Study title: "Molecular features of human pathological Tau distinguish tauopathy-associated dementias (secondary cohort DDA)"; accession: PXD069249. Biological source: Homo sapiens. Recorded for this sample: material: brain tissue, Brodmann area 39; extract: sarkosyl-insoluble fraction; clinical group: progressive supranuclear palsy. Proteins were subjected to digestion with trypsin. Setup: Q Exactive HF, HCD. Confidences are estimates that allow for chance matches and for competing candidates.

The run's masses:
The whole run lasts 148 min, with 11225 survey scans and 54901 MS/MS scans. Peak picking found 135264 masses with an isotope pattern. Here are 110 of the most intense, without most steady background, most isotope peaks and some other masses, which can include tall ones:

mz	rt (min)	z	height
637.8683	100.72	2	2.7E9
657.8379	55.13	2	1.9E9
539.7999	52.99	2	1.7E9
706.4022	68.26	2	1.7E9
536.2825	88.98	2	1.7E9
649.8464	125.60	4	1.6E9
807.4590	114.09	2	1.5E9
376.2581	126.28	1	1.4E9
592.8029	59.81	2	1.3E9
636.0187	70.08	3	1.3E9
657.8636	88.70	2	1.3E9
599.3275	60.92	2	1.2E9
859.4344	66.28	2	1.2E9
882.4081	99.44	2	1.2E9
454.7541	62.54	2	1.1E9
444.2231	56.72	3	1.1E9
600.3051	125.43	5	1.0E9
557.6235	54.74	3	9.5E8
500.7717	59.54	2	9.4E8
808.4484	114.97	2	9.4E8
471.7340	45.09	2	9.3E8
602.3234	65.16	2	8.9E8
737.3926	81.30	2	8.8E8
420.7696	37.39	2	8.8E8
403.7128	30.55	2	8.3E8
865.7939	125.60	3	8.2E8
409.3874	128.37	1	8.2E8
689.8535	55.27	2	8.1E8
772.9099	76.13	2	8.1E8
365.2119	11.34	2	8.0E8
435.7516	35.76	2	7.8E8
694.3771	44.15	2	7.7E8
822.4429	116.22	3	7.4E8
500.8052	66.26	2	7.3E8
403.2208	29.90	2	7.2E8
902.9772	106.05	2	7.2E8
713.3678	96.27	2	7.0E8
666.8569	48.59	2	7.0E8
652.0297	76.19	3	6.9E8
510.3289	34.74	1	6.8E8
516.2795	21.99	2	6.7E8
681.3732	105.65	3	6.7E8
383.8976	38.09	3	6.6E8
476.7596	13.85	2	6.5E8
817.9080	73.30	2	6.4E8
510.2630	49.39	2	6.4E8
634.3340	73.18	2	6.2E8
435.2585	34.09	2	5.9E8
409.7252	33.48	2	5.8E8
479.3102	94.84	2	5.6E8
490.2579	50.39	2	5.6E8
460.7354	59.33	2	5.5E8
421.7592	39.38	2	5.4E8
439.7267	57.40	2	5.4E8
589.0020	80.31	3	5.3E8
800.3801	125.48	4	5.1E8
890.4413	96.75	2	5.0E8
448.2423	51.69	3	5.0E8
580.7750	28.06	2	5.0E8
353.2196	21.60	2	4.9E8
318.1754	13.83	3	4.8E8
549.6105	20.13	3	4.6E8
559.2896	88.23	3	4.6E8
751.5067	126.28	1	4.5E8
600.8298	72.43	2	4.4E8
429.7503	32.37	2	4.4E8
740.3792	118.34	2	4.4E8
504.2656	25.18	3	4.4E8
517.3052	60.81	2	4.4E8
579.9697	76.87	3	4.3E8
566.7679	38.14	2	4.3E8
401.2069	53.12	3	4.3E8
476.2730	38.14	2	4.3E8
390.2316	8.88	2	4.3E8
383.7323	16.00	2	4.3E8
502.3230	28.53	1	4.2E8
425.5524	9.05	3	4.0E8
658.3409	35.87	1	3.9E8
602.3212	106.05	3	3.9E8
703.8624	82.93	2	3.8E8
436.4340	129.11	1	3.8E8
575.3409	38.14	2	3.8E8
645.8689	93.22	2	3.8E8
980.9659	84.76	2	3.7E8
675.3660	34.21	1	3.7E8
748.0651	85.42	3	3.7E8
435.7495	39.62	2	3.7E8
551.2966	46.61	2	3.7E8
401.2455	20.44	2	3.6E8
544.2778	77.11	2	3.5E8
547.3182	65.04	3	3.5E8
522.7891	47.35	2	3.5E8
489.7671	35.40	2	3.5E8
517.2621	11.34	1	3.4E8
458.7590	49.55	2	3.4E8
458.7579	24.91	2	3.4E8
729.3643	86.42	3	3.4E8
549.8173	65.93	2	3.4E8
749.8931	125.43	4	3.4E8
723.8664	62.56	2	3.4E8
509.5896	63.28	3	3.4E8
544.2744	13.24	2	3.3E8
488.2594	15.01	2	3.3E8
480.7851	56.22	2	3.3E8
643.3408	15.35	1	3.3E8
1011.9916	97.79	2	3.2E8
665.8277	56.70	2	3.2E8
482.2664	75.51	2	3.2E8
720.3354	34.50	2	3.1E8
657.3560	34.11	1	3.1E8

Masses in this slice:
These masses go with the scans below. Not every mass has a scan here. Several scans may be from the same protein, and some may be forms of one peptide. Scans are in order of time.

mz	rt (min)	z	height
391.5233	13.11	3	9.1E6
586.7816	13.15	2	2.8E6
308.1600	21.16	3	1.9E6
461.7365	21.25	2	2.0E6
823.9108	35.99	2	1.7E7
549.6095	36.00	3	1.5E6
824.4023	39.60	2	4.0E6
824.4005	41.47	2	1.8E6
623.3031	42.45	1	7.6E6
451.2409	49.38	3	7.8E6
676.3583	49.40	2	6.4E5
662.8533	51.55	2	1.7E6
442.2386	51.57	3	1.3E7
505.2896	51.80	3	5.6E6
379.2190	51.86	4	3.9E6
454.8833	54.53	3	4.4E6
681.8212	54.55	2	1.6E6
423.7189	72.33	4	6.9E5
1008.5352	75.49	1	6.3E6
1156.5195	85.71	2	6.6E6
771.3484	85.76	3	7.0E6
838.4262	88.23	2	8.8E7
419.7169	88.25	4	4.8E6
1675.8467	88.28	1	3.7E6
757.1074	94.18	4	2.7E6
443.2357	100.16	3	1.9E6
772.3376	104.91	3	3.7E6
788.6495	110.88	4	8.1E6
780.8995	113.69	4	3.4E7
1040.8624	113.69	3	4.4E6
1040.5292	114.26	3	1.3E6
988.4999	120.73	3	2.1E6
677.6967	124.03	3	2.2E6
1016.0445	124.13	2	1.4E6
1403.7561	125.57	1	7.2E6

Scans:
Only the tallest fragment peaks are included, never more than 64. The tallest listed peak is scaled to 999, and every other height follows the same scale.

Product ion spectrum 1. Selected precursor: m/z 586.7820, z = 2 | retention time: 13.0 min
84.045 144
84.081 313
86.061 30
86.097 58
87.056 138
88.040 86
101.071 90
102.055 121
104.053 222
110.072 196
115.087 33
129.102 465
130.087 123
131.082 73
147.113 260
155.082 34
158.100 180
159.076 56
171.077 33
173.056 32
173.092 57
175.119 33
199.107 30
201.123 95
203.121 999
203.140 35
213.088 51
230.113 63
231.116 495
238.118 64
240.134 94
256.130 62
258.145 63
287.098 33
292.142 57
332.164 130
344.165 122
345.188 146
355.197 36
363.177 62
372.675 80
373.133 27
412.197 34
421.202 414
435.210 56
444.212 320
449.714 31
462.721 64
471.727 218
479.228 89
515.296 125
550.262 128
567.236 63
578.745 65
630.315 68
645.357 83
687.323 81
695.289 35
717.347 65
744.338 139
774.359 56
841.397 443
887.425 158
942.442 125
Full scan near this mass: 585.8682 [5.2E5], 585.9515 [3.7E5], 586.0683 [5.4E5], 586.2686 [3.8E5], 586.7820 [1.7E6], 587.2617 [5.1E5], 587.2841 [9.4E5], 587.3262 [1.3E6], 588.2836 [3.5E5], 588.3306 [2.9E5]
Fragment assignments: 147.113: y1 +K, 479.228: y4 +CTQ, 550.262: y5 +A, 687.323: y6 +H, 344.165: y6²⁺, 744.338: y7 +G, 372.675: y7²⁺, 841.397: y8 +P, 421.202: y8²⁺, 942.442: y9 +T, 471.727: y9²⁺, 231.116: b2 +MV, 332.164: b3 +T, 129.102: y1-H2O, 130.087: y1-NH3, 258.145: y2-NH3, 412.197: y8-H2O²⁺, 462.721: y9-H2O²⁺, 203.121: a2, 155.082: int PG, 199.107: int TP, 201.123: int VT, 230.113: int TQ, 238.118: int TPG-H2O, 256.130: int TPG, 292.142: int PGH, 355.197: int VTPG, 363.177: int PGHA, 567.236: int PGHACT, 84.045: imm Q-NH3, 84.081: imm K-NH3, 101.071: imm Q, 104.053: imm M, 110.072: imm H
Interpretation: MVTPGHACTQK (near certain)

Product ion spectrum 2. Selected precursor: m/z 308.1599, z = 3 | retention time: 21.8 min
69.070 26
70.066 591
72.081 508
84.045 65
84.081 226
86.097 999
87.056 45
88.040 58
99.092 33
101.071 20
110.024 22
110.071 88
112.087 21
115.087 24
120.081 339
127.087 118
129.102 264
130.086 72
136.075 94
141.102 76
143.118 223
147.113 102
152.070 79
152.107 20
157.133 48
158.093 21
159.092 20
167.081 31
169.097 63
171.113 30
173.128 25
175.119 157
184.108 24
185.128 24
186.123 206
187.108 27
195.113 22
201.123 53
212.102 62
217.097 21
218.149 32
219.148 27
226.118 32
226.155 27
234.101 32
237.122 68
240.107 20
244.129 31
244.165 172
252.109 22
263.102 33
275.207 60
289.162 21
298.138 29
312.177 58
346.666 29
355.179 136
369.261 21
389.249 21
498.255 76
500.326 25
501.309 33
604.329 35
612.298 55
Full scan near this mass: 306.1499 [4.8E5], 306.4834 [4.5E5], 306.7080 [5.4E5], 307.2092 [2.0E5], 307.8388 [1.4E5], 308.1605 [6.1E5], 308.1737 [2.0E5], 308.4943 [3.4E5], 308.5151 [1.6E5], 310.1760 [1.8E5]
Fragment assignments: 175.119: y1 +R, 312.177: y2 +H, 498.255: y3 +W, 612.298: y4 +N, 355.179: y5²⁺ +P, 237.122: y5³⁺, 158.093: y1-NH3, 298.138: y4-NH3²⁺, 346.666: y5-NH3²⁺, 87.056: a1, 186.123: a2, 70.066: imm P, 72.081: imm V, 110.071: imm H, 112.087: imm R-NH3, 159.092: imm W
Interpretation: NVPNWHR (near certain)

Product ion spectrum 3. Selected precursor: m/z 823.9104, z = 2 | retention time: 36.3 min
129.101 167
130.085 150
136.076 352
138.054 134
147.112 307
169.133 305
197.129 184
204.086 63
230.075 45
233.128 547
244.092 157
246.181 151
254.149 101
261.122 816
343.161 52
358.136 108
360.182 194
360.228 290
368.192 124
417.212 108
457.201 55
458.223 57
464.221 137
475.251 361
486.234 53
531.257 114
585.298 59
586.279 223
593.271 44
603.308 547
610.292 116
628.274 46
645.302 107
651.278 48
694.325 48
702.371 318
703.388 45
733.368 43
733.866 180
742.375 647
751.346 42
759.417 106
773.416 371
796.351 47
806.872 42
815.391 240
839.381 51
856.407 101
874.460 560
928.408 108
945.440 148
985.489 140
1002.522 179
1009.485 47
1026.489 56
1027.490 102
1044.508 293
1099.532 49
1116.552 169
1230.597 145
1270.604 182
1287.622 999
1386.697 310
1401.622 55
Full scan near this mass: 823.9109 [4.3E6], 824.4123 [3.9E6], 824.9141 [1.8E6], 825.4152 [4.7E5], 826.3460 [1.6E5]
Fragment assignments: 147.112: y1 +K, 246.181: y2 +V, 360.228: y3 +N, 475.251: y4 +D, 603.308: y5 +Q, 702.371: y6 +V, 773.416: y7 +A, 874.460: y8 +T, 1002.522: y9 +Q, 1116.552: y10 +N, 1230.597: y11 +N, 1386.697: y13 +VG, 742.375: y14²⁺ +P, 261.122: b2 +YP, 417.212: b4 +VG, 531.257: b5 +N, 645.302: b6 +N, 945.440: b9 +QTA, 1044.508: b10 +V, 1401.622: b13 +QDN, 129.101: y1-H2O, 130.085: y1-NH3, 458.223: y4-NH3, 585.298: y5-H2O, 586.279: y5-NH3, 985.489: y9-NH3, 1099.532: y10-NH3, 1270.604: y12-NH3, 733.368: y14-H2O²⁺, 733.866: y14-NH3²⁺, 628.274: b6-NH3, 856.407: b8-H2O, 928.408: b9-NH3, 1026.489: b10-H2O, 1027.490: b10-NH3, 233.128: a2, 815.391: precursor-NH3²⁺, 169.133: int PV-CO, 197.129: int PV, 230.075: int DN, 244.092: int QD, 254.149: int PVG, 343.161: int VQD, 358.136: int QDN, 368.192: int PVGN, 457.201: int VQDN, 610.292: int PVGNNQ, 136.076: imm Y
Interpretation: YPVGNNQTAVQDNVK (near certain)

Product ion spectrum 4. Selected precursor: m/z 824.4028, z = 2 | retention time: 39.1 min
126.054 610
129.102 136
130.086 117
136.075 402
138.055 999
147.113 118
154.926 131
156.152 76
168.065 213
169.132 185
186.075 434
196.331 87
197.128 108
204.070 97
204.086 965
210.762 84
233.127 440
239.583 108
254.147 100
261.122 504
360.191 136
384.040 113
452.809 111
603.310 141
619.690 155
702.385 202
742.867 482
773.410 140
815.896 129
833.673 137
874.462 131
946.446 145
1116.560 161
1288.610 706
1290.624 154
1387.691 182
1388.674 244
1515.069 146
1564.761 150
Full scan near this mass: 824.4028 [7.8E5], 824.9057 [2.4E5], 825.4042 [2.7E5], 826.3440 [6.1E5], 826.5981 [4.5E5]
Relative to scan 3, this peptide measures about 0.98 Da heavier. Recurring here: scan 3's b2, y1, y5, y6, y7, y8 and y10. Shifted by that mass, divided by the ion's charge: scan 3's y13 to 1387.691, y14²⁺ to 742.867.
Fragment assignments: 147.113: y1 +K, 603.310: y5, 702.385: y6 +V, 773.410: y7 +A, 874.462: y8 +T, 1116.560: y10 +NQ, 1288.610: y12 +GN(+0.98), 1387.691: y13 +V, 742.867: y14²⁺ +P, 261.122: b2 +YP, 360.191: b3 +V, 129.102: y1-H2O, 130.086: y1-NH3, 233.127: a2, 815.896: precursor-NH3²⁺, 169.132: int PV-CO, 197.128: int PV, 254.147: int PVG, 136.075: imm Y
Interpretation: YPVGN(+0.98)NQTAVQDNVK (very likely)

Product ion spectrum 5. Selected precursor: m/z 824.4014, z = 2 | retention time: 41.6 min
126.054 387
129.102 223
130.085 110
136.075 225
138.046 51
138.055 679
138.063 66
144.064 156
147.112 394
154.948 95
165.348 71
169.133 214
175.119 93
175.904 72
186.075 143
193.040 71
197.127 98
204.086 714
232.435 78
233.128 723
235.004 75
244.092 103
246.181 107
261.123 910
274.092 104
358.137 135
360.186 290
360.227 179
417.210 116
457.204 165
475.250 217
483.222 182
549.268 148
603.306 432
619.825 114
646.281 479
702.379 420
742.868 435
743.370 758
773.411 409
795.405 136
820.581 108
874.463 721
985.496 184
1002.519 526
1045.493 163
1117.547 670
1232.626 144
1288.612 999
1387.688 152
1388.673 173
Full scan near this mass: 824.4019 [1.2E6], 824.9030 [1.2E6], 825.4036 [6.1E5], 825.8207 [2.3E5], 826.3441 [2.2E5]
Same precursor as scan 4, but 3 min later. A modification may sit on another residue here, which would move the fragments between the two sites. Recurring here: that scan's y1, y5, y6, y7, y8, y12, y13 and y14²⁺.
Fragment assignments: 147.112: y1 +K, 246.181: y2 +V, 360.227: y3 +N, 475.250: y4 +D, 603.306: y5 +Q, 702.379: y6 +V, 773.411: y7 +A, 874.463: y8 +T, 1002.519: y9 +Q, 1117.547: y10 +N(+0.98), 1288.612: y12 +GN, 1387.688: y13 +V, 742.868: y14²⁺ +P, 261.123: b2 +YP, 360.186: b3 +V, 417.210: b4 +G, 646.281: b6 +NN(+0.98), 1045.493: b10, 129.102: y1-H2O, 130.085: y1-NH3, 985.496: y9-NH3, 233.128: a2, 169.133: int PV-CO, 197.127: int PV, 244.092: int N(+0.98)Q, 358.137: int NN(+0.98)Q, 457.204: int VQDN, 483.222: int PVGNN(+0.98), 136.075: imm Y, 743.370: y14²⁺ 13C
Interpretation: YPVGNN(+0.98)QTAVQDNVK (near certain)

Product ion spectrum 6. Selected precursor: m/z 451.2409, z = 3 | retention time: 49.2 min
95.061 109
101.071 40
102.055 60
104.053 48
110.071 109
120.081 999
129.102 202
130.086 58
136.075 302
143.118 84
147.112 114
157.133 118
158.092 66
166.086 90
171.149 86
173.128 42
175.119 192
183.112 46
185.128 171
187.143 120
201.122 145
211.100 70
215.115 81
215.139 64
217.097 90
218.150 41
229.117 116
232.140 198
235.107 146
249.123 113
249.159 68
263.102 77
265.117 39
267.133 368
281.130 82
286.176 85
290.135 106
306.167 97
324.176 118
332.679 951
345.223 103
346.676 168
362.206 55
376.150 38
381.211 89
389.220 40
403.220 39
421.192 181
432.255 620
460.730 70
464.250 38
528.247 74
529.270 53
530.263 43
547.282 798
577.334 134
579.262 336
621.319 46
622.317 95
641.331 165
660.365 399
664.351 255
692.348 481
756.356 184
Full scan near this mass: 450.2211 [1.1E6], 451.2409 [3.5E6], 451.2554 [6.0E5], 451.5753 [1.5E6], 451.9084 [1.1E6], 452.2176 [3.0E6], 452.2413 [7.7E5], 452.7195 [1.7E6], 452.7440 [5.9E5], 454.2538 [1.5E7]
Fragment assignments: 147.112: y1 +K, 432.255: y3 +RE, 547.282: y4 +D, 660.365: y5 +L, 129.102: y1-H2O, 130.086: y1-NH3, 529.270: y4-H2O, 376.150: int M(+15.99)LD, 102.055: imm E, 104.053: imm M, 120.081: imm F
Interpretation: VFLNAM(+15.99)LDREK (very likely)

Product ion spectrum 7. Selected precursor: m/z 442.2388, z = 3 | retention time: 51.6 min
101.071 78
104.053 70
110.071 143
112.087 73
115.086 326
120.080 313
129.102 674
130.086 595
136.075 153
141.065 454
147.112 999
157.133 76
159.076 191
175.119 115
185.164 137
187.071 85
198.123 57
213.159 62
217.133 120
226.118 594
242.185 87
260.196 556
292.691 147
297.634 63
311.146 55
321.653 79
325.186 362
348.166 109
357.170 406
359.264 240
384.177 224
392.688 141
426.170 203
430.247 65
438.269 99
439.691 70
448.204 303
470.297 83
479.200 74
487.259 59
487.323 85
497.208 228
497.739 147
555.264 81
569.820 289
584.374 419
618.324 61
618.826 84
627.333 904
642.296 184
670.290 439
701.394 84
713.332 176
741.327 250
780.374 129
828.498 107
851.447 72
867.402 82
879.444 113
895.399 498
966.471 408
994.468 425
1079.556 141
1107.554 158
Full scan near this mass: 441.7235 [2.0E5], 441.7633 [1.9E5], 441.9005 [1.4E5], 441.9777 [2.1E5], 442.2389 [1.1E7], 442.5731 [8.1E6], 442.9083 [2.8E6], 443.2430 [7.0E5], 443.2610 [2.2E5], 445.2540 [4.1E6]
Fragment assignments: 147.112: y1 +K, 260.196: y2 +I, 359.264: y3 +V, 487.323: y4 +Q, 584.374: y5 +P, 292.691: y5²⁺, 828.498: y7 +PF, 569.820: y10²⁺ +D(-18.01)GR, 627.333: y11²⁺ +D, 187.071: b2 +AD, 497.208: b5 +D(-18.01)GR, 297.634: b6²⁺ +P, 741.327: b7 +F, 129.102: y1-H2O, 130.086: y1-NH3, 242.185: y2-H2O, 470.297: y4-NH3, 618.324: y11-H2O²⁺, 618.826: y11-NH3²⁺, 479.200: b5-H2O, 159.076: a2, 713.332: a7, 185.164: int VI-CO, 198.123: int PQ-CO, 213.159: int VI, 226.118: int PQ, 311.146: int D(-18.01)GR, 325.186: int PQV, 426.170: int DD(-18.01)GR, 438.269: int PQVI, 101.071: imm Q, 112.087: imm R-NH3, 120.080: imm F
Interpretation: ADD(-18.01)GRPFPQVIK (very likely)

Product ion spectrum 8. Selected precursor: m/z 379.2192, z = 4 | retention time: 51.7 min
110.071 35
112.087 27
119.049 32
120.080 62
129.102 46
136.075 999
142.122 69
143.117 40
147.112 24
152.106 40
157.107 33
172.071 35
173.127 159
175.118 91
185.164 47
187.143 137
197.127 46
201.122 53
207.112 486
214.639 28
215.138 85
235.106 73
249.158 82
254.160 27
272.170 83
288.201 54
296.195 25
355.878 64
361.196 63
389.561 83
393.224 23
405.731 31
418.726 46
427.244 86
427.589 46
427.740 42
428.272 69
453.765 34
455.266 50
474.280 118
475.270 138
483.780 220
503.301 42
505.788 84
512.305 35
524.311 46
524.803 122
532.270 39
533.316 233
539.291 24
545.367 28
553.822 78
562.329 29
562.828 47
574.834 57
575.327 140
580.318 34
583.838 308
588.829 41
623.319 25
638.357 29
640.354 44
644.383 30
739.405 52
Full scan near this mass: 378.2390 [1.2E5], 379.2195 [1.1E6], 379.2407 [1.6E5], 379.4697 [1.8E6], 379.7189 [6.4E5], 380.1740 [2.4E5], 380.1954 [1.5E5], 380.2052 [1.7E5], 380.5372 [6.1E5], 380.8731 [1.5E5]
Fragment assignments: 175.118: y1 +R, 272.170: y2 +P, 428.272: y3 +R, 214.639: y3²⁺, 640.354: y5 +PD, 483.780: y8²⁺ +LGR, 533.316: y9²⁺ +V, 355.878: y9³⁺, 583.838: y10²⁺ +T, 389.561: y10³⁺, 235.106: b2 +AY, 157.107: y1-H2O, 254.160: y2-H2O, 623.319: y5-NH3, 418.726: y7-NH3²⁺, 475.270: y8-NH3²⁺, 524.311: y9-H2O²⁺, 524.803: y9-NH3²⁺, 574.834: y10-H2O²⁺, 575.327: y10-NH3²⁺, 207.112: a2, 173.127: int TV-CO, 187.143: int LT-CO, 197.127: int LT-H2O, 201.122: int TV, 215.138: int LT, 112.087: imm R-NH3, 136.075: imm Y
Interpretation: AYLTVLGRPDRPR (near certain)

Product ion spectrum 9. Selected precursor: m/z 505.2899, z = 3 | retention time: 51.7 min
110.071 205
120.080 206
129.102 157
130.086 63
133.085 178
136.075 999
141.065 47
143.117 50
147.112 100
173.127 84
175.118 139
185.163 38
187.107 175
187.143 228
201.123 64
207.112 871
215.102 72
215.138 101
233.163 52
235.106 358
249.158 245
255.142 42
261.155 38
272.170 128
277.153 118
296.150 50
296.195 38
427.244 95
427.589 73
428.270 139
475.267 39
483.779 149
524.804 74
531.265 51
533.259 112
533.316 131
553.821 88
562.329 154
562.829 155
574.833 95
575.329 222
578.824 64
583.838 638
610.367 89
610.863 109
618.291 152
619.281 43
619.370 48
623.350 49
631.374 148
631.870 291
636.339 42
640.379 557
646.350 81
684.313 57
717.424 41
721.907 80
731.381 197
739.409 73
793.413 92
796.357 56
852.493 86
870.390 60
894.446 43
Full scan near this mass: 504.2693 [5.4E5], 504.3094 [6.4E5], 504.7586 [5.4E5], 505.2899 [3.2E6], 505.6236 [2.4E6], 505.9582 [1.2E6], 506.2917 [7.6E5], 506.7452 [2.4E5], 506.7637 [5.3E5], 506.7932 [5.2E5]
The same neutral mass as scan 8, at another charge and at about the same time. Shared peaks include that scan's b2, y1, y2, y3, y8²⁺, y9²⁺ and y10²⁺.
Fragment assignments: 175.118: y1 +R, 272.170: y2 +P, 428.270: y3 +R, 483.779: y8²⁺, 533.316: y9²⁺ +V, 583.838: y10²⁺ +T, 640.379: y11²⁺ +L, 721.907: y12²⁺ +Y, 235.106: b2 +AY, 255.142: y2-NH3, 475.267: y8-NH3²⁺, 524.804: y9-NH3²⁺, 574.833: y10-H2O²⁺, 575.329: y10-NH3²⁺, 631.374: y11-H2O²⁺, 631.870: y11-NH3²⁺, 207.112: a2, 173.127: int TV-CO, 187.143: int LT-CO, 201.123: int TV, 215.138: int LT, 249.158: int YL-CO, 277.153: int YL, 136.075: imm Y
Interpretation: AYLTVLGRPDRPR (near certain)

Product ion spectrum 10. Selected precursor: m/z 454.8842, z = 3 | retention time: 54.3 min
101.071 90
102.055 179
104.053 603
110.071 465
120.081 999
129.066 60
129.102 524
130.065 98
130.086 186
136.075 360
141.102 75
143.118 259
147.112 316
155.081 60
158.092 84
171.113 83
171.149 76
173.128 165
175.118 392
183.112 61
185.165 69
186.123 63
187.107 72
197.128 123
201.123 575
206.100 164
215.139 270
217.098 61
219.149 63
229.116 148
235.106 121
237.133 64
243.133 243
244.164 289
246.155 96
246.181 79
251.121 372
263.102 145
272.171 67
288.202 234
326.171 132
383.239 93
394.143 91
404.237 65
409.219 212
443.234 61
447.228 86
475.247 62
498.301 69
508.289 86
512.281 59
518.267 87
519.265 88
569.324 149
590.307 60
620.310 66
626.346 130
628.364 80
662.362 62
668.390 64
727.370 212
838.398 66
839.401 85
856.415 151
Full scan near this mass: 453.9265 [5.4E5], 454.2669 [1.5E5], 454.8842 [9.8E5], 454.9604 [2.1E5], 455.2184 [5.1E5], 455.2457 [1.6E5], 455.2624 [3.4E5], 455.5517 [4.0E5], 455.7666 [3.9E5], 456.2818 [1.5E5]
Fragment assignments: 147.112: y1 +K, 246.181: y2 +V, 383.239: y3 +H, 512.281: y4 +E, 727.370: y6 +TN, 856.415: y7 +E, 394.143: b3 +MFD, 129.102: y1-H2O, 130.086: y1-NH3, 838.398: y7-H2O, 251.121: a2, 102.055: imm E, 104.053: imm M, 110.071: imm H, 120.081: imm F
Interpretation: MFDLETNEHVK (near certain)

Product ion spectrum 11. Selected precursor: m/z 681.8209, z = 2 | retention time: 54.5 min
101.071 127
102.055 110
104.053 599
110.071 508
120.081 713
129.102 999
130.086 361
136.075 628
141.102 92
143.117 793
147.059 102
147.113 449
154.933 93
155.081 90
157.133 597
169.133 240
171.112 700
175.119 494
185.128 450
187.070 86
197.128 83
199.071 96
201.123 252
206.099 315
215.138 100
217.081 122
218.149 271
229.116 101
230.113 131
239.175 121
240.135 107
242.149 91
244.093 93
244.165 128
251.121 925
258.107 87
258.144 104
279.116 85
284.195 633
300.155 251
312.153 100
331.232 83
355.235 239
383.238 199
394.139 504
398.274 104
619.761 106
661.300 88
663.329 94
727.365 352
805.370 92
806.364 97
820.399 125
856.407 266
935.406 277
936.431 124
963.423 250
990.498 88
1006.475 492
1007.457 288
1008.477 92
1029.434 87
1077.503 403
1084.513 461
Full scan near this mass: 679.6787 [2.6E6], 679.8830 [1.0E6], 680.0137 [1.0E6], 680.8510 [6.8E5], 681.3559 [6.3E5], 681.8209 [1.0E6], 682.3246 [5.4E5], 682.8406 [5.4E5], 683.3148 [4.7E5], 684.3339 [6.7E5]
The same neutral mass as scan 10, in a different charge state and at about the same time. The peaks in common include scan 10's b3, y1, y3, y6 and y7.
Fragment assignments: 147.113: y1 +K, 383.238: y3 +HV, 727.365: y6 +TNE, 856.407: y7 +E, 1084.513: y9 +DL, 279.116: b2 +MF, 394.139: b3 +D, 129.102: y1-H2O, 130.086: y1-NH3, 251.121: a2, 102.055: imm E, 104.053: imm M, 110.071: imm H, 120.081: imm F
Interpretation: MFDLETNEHVK (near certain)

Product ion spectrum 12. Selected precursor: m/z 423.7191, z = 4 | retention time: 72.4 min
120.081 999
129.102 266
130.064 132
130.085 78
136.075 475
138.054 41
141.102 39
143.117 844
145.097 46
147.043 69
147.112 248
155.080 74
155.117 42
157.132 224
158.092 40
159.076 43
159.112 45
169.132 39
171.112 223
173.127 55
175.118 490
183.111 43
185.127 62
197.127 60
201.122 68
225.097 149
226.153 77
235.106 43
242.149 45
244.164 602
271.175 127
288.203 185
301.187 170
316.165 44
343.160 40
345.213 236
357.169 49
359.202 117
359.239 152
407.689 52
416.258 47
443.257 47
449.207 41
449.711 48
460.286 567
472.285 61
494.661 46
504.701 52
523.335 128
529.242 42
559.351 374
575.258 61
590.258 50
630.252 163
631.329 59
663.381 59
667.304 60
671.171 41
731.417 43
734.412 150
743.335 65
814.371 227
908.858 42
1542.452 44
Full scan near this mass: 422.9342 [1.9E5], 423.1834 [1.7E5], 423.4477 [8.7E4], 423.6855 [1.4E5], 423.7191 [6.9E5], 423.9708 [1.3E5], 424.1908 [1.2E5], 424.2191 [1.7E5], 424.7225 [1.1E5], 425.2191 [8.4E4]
Fragment assignments: 175.118: y1 +R, 288.203: y2 +L, 359.239: y3 +A, 460.286: y4 +T, 559.351: y5 +V, 235.106: b2 +FS, 630.252: b5 +HEE, 743.335: b6 +I, 814.371: b7 +A, 407.689: b7²⁺, 667.304: b12²⁺, 158.092: y1-NH3, 271.175: y2-NH3, 443.257: y4-NH3, 120.081: imm F
Interpretation: FSHEEIAM(+15.99)ATVTALR (very likely)

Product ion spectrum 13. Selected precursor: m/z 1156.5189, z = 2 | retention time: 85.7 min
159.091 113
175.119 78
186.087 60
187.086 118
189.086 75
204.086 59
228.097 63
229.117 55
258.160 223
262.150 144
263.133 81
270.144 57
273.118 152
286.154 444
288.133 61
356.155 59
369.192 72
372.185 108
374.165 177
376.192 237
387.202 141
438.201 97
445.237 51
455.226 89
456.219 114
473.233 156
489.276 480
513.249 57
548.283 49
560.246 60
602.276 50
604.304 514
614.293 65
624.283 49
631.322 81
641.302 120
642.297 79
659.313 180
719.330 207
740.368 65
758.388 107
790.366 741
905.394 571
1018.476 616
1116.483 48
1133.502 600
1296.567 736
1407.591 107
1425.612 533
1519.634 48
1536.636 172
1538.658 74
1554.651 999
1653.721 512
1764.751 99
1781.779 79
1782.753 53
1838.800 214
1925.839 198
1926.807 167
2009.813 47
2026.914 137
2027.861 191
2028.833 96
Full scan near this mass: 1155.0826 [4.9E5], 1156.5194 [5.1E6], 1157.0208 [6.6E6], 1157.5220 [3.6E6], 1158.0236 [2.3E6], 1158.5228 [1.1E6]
Fragment assignments: 175.119: y1 +R, 262.150: y2 +S, 376.192: y3 +N, 489.276: y4 +I, 604.304: y5 +D, 719.330: y6 +D, 790.366: y7 +A, 905.394: y8 +D, 1018.476: y9 +L, 1133.502: y10 +D, 1296.567: y11 +Y, 1425.612: y12 +E, 1554.651: y13 +E, 1653.721: y14 +V, 1781.779: y15 +Q, 1838.800: y16 +G, 1925.839: y17 +S, 286.154: b2 +VW, 387.202: b3 +T, 659.313: b6 +SGQ, 758.388: b7 +V, 1116.483: y10-NH3, 1407.591: y12-H2O, 1536.636: y13-H2O, 1764.751: y15-NH3, 369.192: b3-H2O, 456.219: b4-H2O, 513.249: b5-H2O, 641.302: b6-H2O, 740.368: b7-H2O, 258.160: a2, 631.322: a6, 186.087: int GQ, 189.086: int TS, 229.117: int VE, 273.118: int SGQ, 288.133: int WT, 372.185: int SGQV, 374.165: int TSGQ, 159.091: imm W
Interpretation: VWTSGQVEEYDLDADDINSR (near certain)

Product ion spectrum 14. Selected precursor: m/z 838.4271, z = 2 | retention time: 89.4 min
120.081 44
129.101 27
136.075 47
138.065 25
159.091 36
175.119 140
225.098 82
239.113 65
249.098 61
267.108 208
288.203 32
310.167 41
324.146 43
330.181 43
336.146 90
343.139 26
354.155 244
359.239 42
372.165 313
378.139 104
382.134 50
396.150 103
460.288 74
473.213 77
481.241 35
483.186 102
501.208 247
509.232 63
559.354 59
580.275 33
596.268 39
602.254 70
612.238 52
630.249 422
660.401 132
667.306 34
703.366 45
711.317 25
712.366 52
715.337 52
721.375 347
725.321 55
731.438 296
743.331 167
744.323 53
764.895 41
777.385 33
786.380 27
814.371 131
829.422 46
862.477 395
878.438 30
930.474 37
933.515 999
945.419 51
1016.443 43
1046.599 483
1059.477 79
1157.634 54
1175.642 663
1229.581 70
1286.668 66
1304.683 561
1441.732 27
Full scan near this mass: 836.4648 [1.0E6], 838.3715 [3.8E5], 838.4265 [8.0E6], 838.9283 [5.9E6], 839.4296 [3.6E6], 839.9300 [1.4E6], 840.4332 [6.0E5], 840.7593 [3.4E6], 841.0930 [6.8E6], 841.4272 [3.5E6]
Against scan 12, the neutral mass is about 16.01 Da lighter. The peaks in common include scan 12's b5, b6, b7, y1, y2, y3, y4 and y5.
Fragment assignments: 175.119: y1 +R, 288.203: y2 +L, 359.239: y3 +A, 460.288: y4 +T, 559.354: y5 +V, 660.401: y6 +T, 731.438: y7 +A, 862.477: y8 +M, 933.515: y9 +A, 1046.599: y10 +I, 1175.642: y11 +E, 1304.683: y12 +E, 1441.732: y13 +H, 721.375: y13²⁺, 764.895: y14²⁺ +S, 372.165: b3 +FSH, 501.208: b4 +E, 630.249: b5 +E, 743.331: b6 +I, 814.371: b7 +A, 945.419: b8 +M, 473.213: b8²⁺, 1016.443: b9 +A, 1157.634: y11-H2O, 1286.668: y12-H2O, 712.366: y13-H2O²⁺, 354.155: b3-H2O, 612.238: b5-H2O, 725.321: b6-H2O, 602.254: a5, 715.337: a6, 786.380: a7, 829.422: precursor-H2O²⁺, 225.098: int SH, 239.113: int HE-CO, 249.098: int HE-H2O, 267.108: int HE, 378.139: int HEE-H2O, 396.150: int HEE, 509.232: int HEEI, 120.081: imm F
Interpretation: FSHEEIAMATVTALR (near certain)

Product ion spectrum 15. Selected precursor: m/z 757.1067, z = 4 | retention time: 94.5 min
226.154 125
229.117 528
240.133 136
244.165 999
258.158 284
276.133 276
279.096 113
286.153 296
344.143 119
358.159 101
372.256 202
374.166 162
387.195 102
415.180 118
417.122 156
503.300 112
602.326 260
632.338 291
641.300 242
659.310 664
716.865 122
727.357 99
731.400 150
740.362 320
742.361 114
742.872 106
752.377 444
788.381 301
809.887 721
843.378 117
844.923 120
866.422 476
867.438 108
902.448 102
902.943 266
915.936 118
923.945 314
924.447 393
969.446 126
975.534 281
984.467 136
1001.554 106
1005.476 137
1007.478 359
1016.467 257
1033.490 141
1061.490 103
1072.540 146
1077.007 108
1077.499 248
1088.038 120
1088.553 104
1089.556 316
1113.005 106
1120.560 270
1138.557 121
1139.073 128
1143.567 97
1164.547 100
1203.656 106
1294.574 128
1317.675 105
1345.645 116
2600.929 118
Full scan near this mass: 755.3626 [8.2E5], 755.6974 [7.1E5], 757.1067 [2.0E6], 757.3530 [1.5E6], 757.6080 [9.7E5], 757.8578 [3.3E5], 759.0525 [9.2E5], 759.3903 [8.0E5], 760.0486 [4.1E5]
Against scan 13, this peptide measures about 713.37 Da heavier. Recurring here: scan 13's b2, b3 and b6. Moved by the same mass: scan 13's y2 to 975.534 (y8 here), y3 to 1089.556 (y9 here), y5 to 1317.675 (y11 here).
Fragment assignments: 244.165: y2 +PK, 372.256: y3 +K, 503.300: y4 +M, 632.338: y5 +E, 731.400: y6 +V, 975.534: y8 +SR(+0.98), 1089.556: y9 +N, 1317.675: y11 +DI, 716.865: y12²⁺ +D, 752.377: y13²⁺ +A, 809.887: y14²⁺ +D, 866.422: y15²⁺ +L, 923.945: y16²⁺ +D, 1005.476: y17²⁺ +Y, 286.153: b2 +VW, 387.195: b3 +T, 659.310: b6 +SGQ, 1016.467: b9 +VEE, 1294.574: b11 +YD, 226.154: y2-H2O, 1072.540: y9-NH3, 1061.490: y18-NH3²⁺, 641.300: b6-H2O, 740.362: b7-H2O, 258.158: a2, 229.117: int VE, 279.096: int YD, 344.143: int DLD, 358.159: int VEE, 374.166: int TSGQ, 415.180: int DLDA, 417.122: int DADD, 924.447: y16²⁺ 13C
Interpretation: VWTSGQVEEYDLDADDINSR(+0.98)VEMKPK (likely); or VWTSGQVEEYDLDADDIN(+0.98)SRVEMKPK (long shot)
The fragments leave the site open.

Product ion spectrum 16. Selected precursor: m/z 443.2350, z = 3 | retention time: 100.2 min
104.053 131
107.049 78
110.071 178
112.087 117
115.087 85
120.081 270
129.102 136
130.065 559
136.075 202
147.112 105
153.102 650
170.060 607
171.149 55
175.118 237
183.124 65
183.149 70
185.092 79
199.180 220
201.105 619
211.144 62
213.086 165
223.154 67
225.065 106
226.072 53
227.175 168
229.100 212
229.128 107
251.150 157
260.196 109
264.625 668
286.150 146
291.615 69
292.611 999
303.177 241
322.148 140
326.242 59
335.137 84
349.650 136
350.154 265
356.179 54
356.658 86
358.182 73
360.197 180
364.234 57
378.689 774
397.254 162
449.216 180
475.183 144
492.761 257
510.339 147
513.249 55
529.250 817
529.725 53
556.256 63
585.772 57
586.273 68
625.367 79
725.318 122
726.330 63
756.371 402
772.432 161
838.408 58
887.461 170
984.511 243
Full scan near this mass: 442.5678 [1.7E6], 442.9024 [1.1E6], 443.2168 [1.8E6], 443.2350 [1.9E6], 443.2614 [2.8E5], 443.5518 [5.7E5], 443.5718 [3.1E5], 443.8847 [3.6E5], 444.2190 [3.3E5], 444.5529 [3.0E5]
Fragment assignments: 175.118: y1 +R, 772.432: y7, 556.256: b5, 322.148: b6²⁺ +S, 756.371: b7 +L, 378.689: b7²⁺, 185.092: b2-H2O, 110.071: imm H, 112.087: imm R-NH3
Interpretation: TTLHCSLGRPSR (toss-up)
Probable second peptide in the scan: IPMPDFDLHLK, 3+, precursor 442.57. Ions: 147.112: y1, 211.144: b2, 260.196: y2, 397.254: y3, 510.339: y4, 625.367: y5, 887.461: y7, 984.511: y8

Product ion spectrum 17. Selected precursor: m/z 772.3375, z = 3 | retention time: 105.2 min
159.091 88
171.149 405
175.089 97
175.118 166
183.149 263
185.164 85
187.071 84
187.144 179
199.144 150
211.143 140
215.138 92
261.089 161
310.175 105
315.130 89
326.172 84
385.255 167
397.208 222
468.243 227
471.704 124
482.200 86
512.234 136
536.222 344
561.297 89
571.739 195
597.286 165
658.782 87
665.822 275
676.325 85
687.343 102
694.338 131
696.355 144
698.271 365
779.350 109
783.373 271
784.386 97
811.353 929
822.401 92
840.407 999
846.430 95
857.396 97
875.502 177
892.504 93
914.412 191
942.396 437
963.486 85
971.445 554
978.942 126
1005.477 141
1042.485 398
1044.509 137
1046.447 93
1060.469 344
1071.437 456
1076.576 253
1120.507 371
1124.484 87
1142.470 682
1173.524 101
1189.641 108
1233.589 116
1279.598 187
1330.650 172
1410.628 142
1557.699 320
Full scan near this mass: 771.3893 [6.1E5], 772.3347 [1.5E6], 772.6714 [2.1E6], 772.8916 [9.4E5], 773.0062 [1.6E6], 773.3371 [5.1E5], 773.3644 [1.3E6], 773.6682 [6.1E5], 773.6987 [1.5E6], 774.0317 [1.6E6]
Fragment assignments: none
Interpretation: no confident match
Seems to contain ions of: TIPIDGNFFTYTR, 2+, precursor 772.89. Ions: 175.118: y1, 215.138: b2, 687.343: y5, 1005.477: y8, 1120.507: y9, 1233.589: y10, 1330.650: y11

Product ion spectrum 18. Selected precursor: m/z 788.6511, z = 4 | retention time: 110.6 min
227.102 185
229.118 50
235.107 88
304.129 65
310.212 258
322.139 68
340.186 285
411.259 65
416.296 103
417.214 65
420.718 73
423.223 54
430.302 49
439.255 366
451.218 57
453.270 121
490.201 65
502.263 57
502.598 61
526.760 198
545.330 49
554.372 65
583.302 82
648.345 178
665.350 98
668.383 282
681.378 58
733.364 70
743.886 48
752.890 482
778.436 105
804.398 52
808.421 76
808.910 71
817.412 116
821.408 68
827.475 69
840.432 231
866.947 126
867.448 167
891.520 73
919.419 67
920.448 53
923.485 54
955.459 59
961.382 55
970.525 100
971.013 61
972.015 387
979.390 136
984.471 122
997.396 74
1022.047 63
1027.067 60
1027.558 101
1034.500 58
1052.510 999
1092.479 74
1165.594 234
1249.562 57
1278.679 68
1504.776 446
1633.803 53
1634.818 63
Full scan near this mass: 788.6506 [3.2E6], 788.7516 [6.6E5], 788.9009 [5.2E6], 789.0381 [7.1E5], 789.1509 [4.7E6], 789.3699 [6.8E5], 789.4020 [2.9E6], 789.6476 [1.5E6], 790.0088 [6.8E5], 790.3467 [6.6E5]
Fragment assignments: 416.296: y3 +LKR, 668.383: y5 +HD, 840.432: y7 +GD, 420.718: y7²⁺, 955.459: y8 +D, 1052.510: y9 +P, 526.760: y9²⁺, 1165.594: y10 +L, 583.302: y10²⁺, 1278.679: y11 +I, 1504.776: y13 +PE, 752.890: y13²⁺, 502.263: y13³⁺, 1633.803: y14 +E, 817.412: y14²⁺, 866.947: y15²⁺ +V, 923.485: y16²⁺ +I, 972.015: y17²⁺ +P, 648.345: y17³⁺, 235.107: b2 +YA, 322.139: b3 +S, 997.396: b9, 1034.500: y9-H2O, 743.886: y13-H2O²⁺, 304.129: b3-H2O, 417.214: b4-H2O, 979.390: b9-H2O, 1092.479: b10-H2O, 227.102: int EP, 229.118: int VE, 310.212: int IVP, 340.186: int PEI, 439.255: int PIVE, 453.270: int PEIL, 665.350: int PIVEPE, 502.598: y13³⁺ 13C, 867.448: y15²⁺ 13C, 1634.818: y14 13C
Interpretation: YASIC(+31.99)QQNGIVPIVEPEILPDGDHDLKR (likely)

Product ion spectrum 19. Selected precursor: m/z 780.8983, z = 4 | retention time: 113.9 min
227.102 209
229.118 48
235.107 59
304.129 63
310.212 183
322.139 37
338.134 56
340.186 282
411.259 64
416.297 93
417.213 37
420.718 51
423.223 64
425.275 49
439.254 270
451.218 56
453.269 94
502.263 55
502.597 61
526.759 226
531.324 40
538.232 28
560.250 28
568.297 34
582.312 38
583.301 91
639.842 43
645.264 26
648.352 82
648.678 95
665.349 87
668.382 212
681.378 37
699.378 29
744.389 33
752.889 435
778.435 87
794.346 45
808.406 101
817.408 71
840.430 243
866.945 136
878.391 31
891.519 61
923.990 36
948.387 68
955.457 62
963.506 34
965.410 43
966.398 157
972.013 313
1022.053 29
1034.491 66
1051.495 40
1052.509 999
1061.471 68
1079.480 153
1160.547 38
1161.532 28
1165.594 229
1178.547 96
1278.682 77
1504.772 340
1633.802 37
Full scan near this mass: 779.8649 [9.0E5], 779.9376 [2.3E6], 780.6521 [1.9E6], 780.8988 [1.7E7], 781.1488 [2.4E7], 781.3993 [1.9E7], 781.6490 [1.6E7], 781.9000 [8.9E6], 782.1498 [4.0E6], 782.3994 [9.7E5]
Fragment assignments: 416.297: y3 +LKR, 531.324: y4 +D, 668.382: y5 +H, 840.430: y7 +GD, 420.718: y7²⁺, 955.457: y8 +D, 1052.509: y9 +P, 526.759: y9²⁺, 1165.594: y10 +L, 583.301: y10²⁺, 1278.682: y11 +I, 639.842: y11²⁺, 1504.772: y13 +PE, 752.889: y13²⁺, 502.263: y13³⁺, 1633.802: y14 +E, 817.408: y14²⁺, 866.945: y15²⁺ +V, 972.013: y17²⁺ +PI, 235.107: b2 +YA, 322.139: b3 +S, 538.232: b5 +IC, 794.346: b7 +QQ, 966.398: b9 +N(+0.98)G, 1079.480: b10 +I, 1178.547: b11 +V, 1034.491: y9-H2O, 808.406: y14-H2O²⁺, 963.506: y17-NH3²⁺, 304.129: b3-H2O, 417.213: b4-H2O, 948.387: b9-H2O, 1061.471: b10-H2O, 1160.547: b11-H2O, 1161.532: b11-NH3, 227.102: int EP, 229.118: int VE, 310.212: int IVP, 340.186: int PEI, 439.254: int PIVE, 453.269: int PEIL, 665.349: int PIVEPE, 502.597: y13³⁺ 13C
Interpretation: YASICQQN(+0.98)GIVPIVEPEILPDGDHDLKR (very likely)

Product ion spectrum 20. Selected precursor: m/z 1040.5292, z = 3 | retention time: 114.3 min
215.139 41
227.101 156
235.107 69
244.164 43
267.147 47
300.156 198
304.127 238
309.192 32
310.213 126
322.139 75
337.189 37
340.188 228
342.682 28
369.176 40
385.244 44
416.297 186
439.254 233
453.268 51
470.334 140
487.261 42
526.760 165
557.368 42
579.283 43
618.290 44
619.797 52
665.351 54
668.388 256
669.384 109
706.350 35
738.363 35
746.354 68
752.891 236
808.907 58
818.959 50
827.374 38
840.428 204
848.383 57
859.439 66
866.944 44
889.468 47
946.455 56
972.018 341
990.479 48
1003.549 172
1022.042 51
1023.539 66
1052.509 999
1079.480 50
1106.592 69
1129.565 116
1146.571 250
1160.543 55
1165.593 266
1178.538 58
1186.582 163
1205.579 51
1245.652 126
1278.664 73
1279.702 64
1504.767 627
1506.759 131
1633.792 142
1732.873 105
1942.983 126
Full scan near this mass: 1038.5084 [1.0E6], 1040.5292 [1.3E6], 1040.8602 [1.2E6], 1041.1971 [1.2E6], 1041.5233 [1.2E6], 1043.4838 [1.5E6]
Against scan 19, this peptide measures about 1.00 Da lighter. Shared peaks include scan 19's y9²⁺, y10, y11, y13, y13²⁺, y14, y15²⁺ and y17²⁺.
Fragment assignments: 416.297: y3 +LKR, 668.388: y5 +HD, 840.428: y7 +GD, 1052.509: y9 +PD, 526.760: y9²⁺, 1165.593: y10 +L, 1278.664: y11 +I, 1504.767: y13 +PE, 752.891: y13²⁺, 1633.792: y14 +E, 1732.873: y15 +V, 866.944: y15²⁺, 972.018: y17²⁺ +PI, 1106.592: y20²⁺ +GIV, 235.107: b2 +YA, 322.139: b3 +S, 808.907: y14-NH3²⁺, 304.127: b3-H2O, 1160.543: b11-NH3, 227.101: int EP, 310.213: int IVP, 340.188: int PEI, 439.254: int PIVE, 453.268: int PEIL, 665.351: int PIVEPE
Interpretation: YASICQQNGIVPIVEPEILPDGDHDLKR (very likely)

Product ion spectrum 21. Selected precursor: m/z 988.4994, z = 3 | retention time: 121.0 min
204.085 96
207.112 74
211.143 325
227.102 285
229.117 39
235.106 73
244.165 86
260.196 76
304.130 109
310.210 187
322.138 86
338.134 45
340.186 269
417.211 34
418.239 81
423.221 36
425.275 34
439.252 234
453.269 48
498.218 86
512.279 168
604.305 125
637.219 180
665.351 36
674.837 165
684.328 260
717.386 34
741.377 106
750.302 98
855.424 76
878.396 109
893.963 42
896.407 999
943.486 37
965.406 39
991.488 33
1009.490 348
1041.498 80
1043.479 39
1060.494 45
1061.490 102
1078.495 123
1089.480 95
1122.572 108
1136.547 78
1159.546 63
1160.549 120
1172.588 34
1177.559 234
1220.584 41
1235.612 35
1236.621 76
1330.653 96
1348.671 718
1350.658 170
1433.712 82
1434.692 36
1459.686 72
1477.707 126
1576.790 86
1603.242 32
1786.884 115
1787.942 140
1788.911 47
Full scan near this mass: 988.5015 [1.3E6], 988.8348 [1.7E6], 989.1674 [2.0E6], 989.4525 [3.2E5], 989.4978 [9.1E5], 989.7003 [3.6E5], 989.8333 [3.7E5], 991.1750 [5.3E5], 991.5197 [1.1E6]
Compared with scan 20, the neutral mass is about 156.09 Da lighter. The peaks in common include that scan's b2 and b3. Moved by the same mass: that scan's y7 to 684.328 (y6 here), y9 to 896.407 (y8 here), y10 to 1009.490 (y9 here), y11 to 1122.572 (y10 here), y13 to 1348.671 (y12 here).
Fragment assignments: 260.196: y2 +LK, 512.279: y4 +HD, 684.328: y6 +GD, 896.407: y8 +PD, 1009.490: y9 +L, 1122.572: y10 +I, 1348.671: y12 +PE, 674.837: y12²⁺, 1477.707: y13 +E, 1576.790: y14 +V, 893.963: y16²⁺ +PI, 943.486: y17²⁺ +V, 235.106: b2 +YA, 322.138: b3 +S, 965.406: b9, 1078.495: b10 +I, 1177.559: b11 +V, 878.396: y8-H2O, 991.488: y9-H2O, 1330.653: y12-H2O, 1459.686: y13-H2O, 304.130: b3-H2O, 417.211: b4-H2O, 1060.494: b10-H2O, 1159.546: b11-H2O, 1160.549: b11-NH3, 207.112: a2, 211.143: int PI, 227.102: int EP, 229.117: int VE, 310.210: int IVP, 340.186: int PEI, 439.252: int PIVE, 453.269: int PEIL, 637.219: int PDGDHD, 665.351: int PIVEPE
Interpretation: YASICQQNGIVPIVEPEILPDGDHDLK (near certain)

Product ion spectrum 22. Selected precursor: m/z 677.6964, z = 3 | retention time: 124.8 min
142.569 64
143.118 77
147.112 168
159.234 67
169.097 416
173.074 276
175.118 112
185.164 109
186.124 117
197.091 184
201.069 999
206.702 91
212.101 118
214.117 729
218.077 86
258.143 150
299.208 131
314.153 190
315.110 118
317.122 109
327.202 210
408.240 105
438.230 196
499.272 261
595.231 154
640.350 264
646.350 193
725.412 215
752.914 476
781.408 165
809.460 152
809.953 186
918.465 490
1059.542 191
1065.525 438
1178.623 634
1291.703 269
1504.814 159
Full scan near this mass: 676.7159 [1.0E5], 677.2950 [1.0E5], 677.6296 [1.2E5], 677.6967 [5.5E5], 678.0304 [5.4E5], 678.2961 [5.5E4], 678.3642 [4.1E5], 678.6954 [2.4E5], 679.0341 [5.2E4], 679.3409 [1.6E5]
Fragment assignments: 147.112: y1 +K, 438.230: y3 +YQ, 781.408: y6 +ETL, 918.465: y7 +H, 1065.525: y8 +F, 1178.623: y9 +L, 1291.703: y10 +I, 646.350: y10²⁺, 1504.814: y13 +GGV, 752.914: y13²⁺, 809.460: y14²⁺ +I, 214.117: b2 +VN, 258.143: y2-NH3, 197.091: b2-NH3, 186.124: a2, 173.074: int PC-CO, 201.069: int PC, 212.101: int NP, 314.153: int PCI, 315.110: int NPC, 327.202: int IGGV
Interpretation: VNPCIGGVILFHETLYQK (near certain)

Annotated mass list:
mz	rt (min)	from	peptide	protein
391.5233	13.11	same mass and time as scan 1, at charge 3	MVTPGHACTQK	ALDOA
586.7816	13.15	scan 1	MVTPGHACTQK	ALDOA
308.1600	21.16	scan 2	NVPNWHR	RAN
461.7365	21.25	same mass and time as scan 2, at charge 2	NVPNWHR	RAN
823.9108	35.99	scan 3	YPVGNNQTAVQDNVK	AQP1
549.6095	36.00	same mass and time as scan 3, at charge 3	YPVGNNQTAVQDNVK	AQP1
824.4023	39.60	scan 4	YPVGN(+0.98)NQTAVQDNVK	AQP1
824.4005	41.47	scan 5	YPVGNN(+0.98)QTAVQDNVK	AQP1
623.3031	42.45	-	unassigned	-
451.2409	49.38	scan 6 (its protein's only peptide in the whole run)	VFLNAM(+15.99)LDREK	CDH15 (rests on one peptide)
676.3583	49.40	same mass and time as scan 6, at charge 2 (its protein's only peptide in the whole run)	VFLNAM(+15.99)LDREK	CDH15 (rests on one peptide)
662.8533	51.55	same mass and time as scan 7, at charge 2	ADD(-18.01)GRPFPQVIK	ALDOA
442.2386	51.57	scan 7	ADD(-18.01)GRPFPQVIK	ALDOA
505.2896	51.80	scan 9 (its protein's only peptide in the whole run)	AYLTVLGRPDRPR	NFASC (or a close relative) (rests on one peptide)
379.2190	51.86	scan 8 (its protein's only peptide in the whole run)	AYLTVLGRPDRPR	NFASC (or a close relative) (rests on one peptide)
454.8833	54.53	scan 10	MFDLETNEHVK	DPP6
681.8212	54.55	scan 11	MFDLETNEHVK	DPP6
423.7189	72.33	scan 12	FSHEEIAM(+15.99)ATVTALR	ALDOA
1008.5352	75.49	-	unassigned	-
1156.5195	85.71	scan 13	VWTSGQVEEYDLDADDINSR	AQP1
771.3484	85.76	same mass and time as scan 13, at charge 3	VWTSGQVEEYDLDADDINSR	AQP1
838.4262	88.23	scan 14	FSHEEIAMATVTALR	ALDOA
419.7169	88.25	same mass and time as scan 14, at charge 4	FSHEEIAMATVTALR	ALDOA
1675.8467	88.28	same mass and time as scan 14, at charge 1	FSHEEIAMATVTALR	ALDOA
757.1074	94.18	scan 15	VWTSGQVEEYDLDADDINSR(+0.98)VEMKPK (site uncertain)	AQP1
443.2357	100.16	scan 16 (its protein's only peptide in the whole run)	TTLHCSLGRPSR (only a guess)	RFLNA, if the peptide is right (rests on one peptide)
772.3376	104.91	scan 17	unassigned	-
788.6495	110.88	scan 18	YASIC(+31.99)QQNGIVPIVEPEILPDGDHDLKR (uncertain)	ALDOA (or a close relative), if the peptide is right
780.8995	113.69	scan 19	YASICQQN(+0.98)GIVPIVEPEILPDGDHDLKR	ALDOA (or a close relative)
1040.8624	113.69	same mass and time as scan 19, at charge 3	YASICQQN(+0.98)GIVPIVEPEILPDGDHDLKR	ALDOA (or a close relative)
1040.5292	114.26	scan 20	YASICQQNGIVPIVEPEILPDGDHDLKR	ALDOA (or a close relative)
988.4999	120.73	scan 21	YASICQQNGIVPIVEPEILPDGDHDLK	ALDOA (or a close relative)
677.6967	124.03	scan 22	VNPCIGGVILFHETLYQK	ALDOA
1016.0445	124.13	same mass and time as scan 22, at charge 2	VNPCIGGVILFHETLYQK	ALDOA
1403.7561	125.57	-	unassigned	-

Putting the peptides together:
- Scans 1, 7, 12, 14, 19, 20, 21 and 22: 6 peptides of Fructose-bisphosphate aldolase A (ALDOA, P04075). These scans cover residues 70-99, 174-201 and 233-258 of its 364 residues. 2 of the peptides could also come from a close relative. Scan 18 may belong here too.
- Scans 3, 4, 5, 13 and 15: 3 peptides of Aquaporin-1 (AQP1, P29972). These scans cover residues 37-51 and 244-269 of its 269 residues.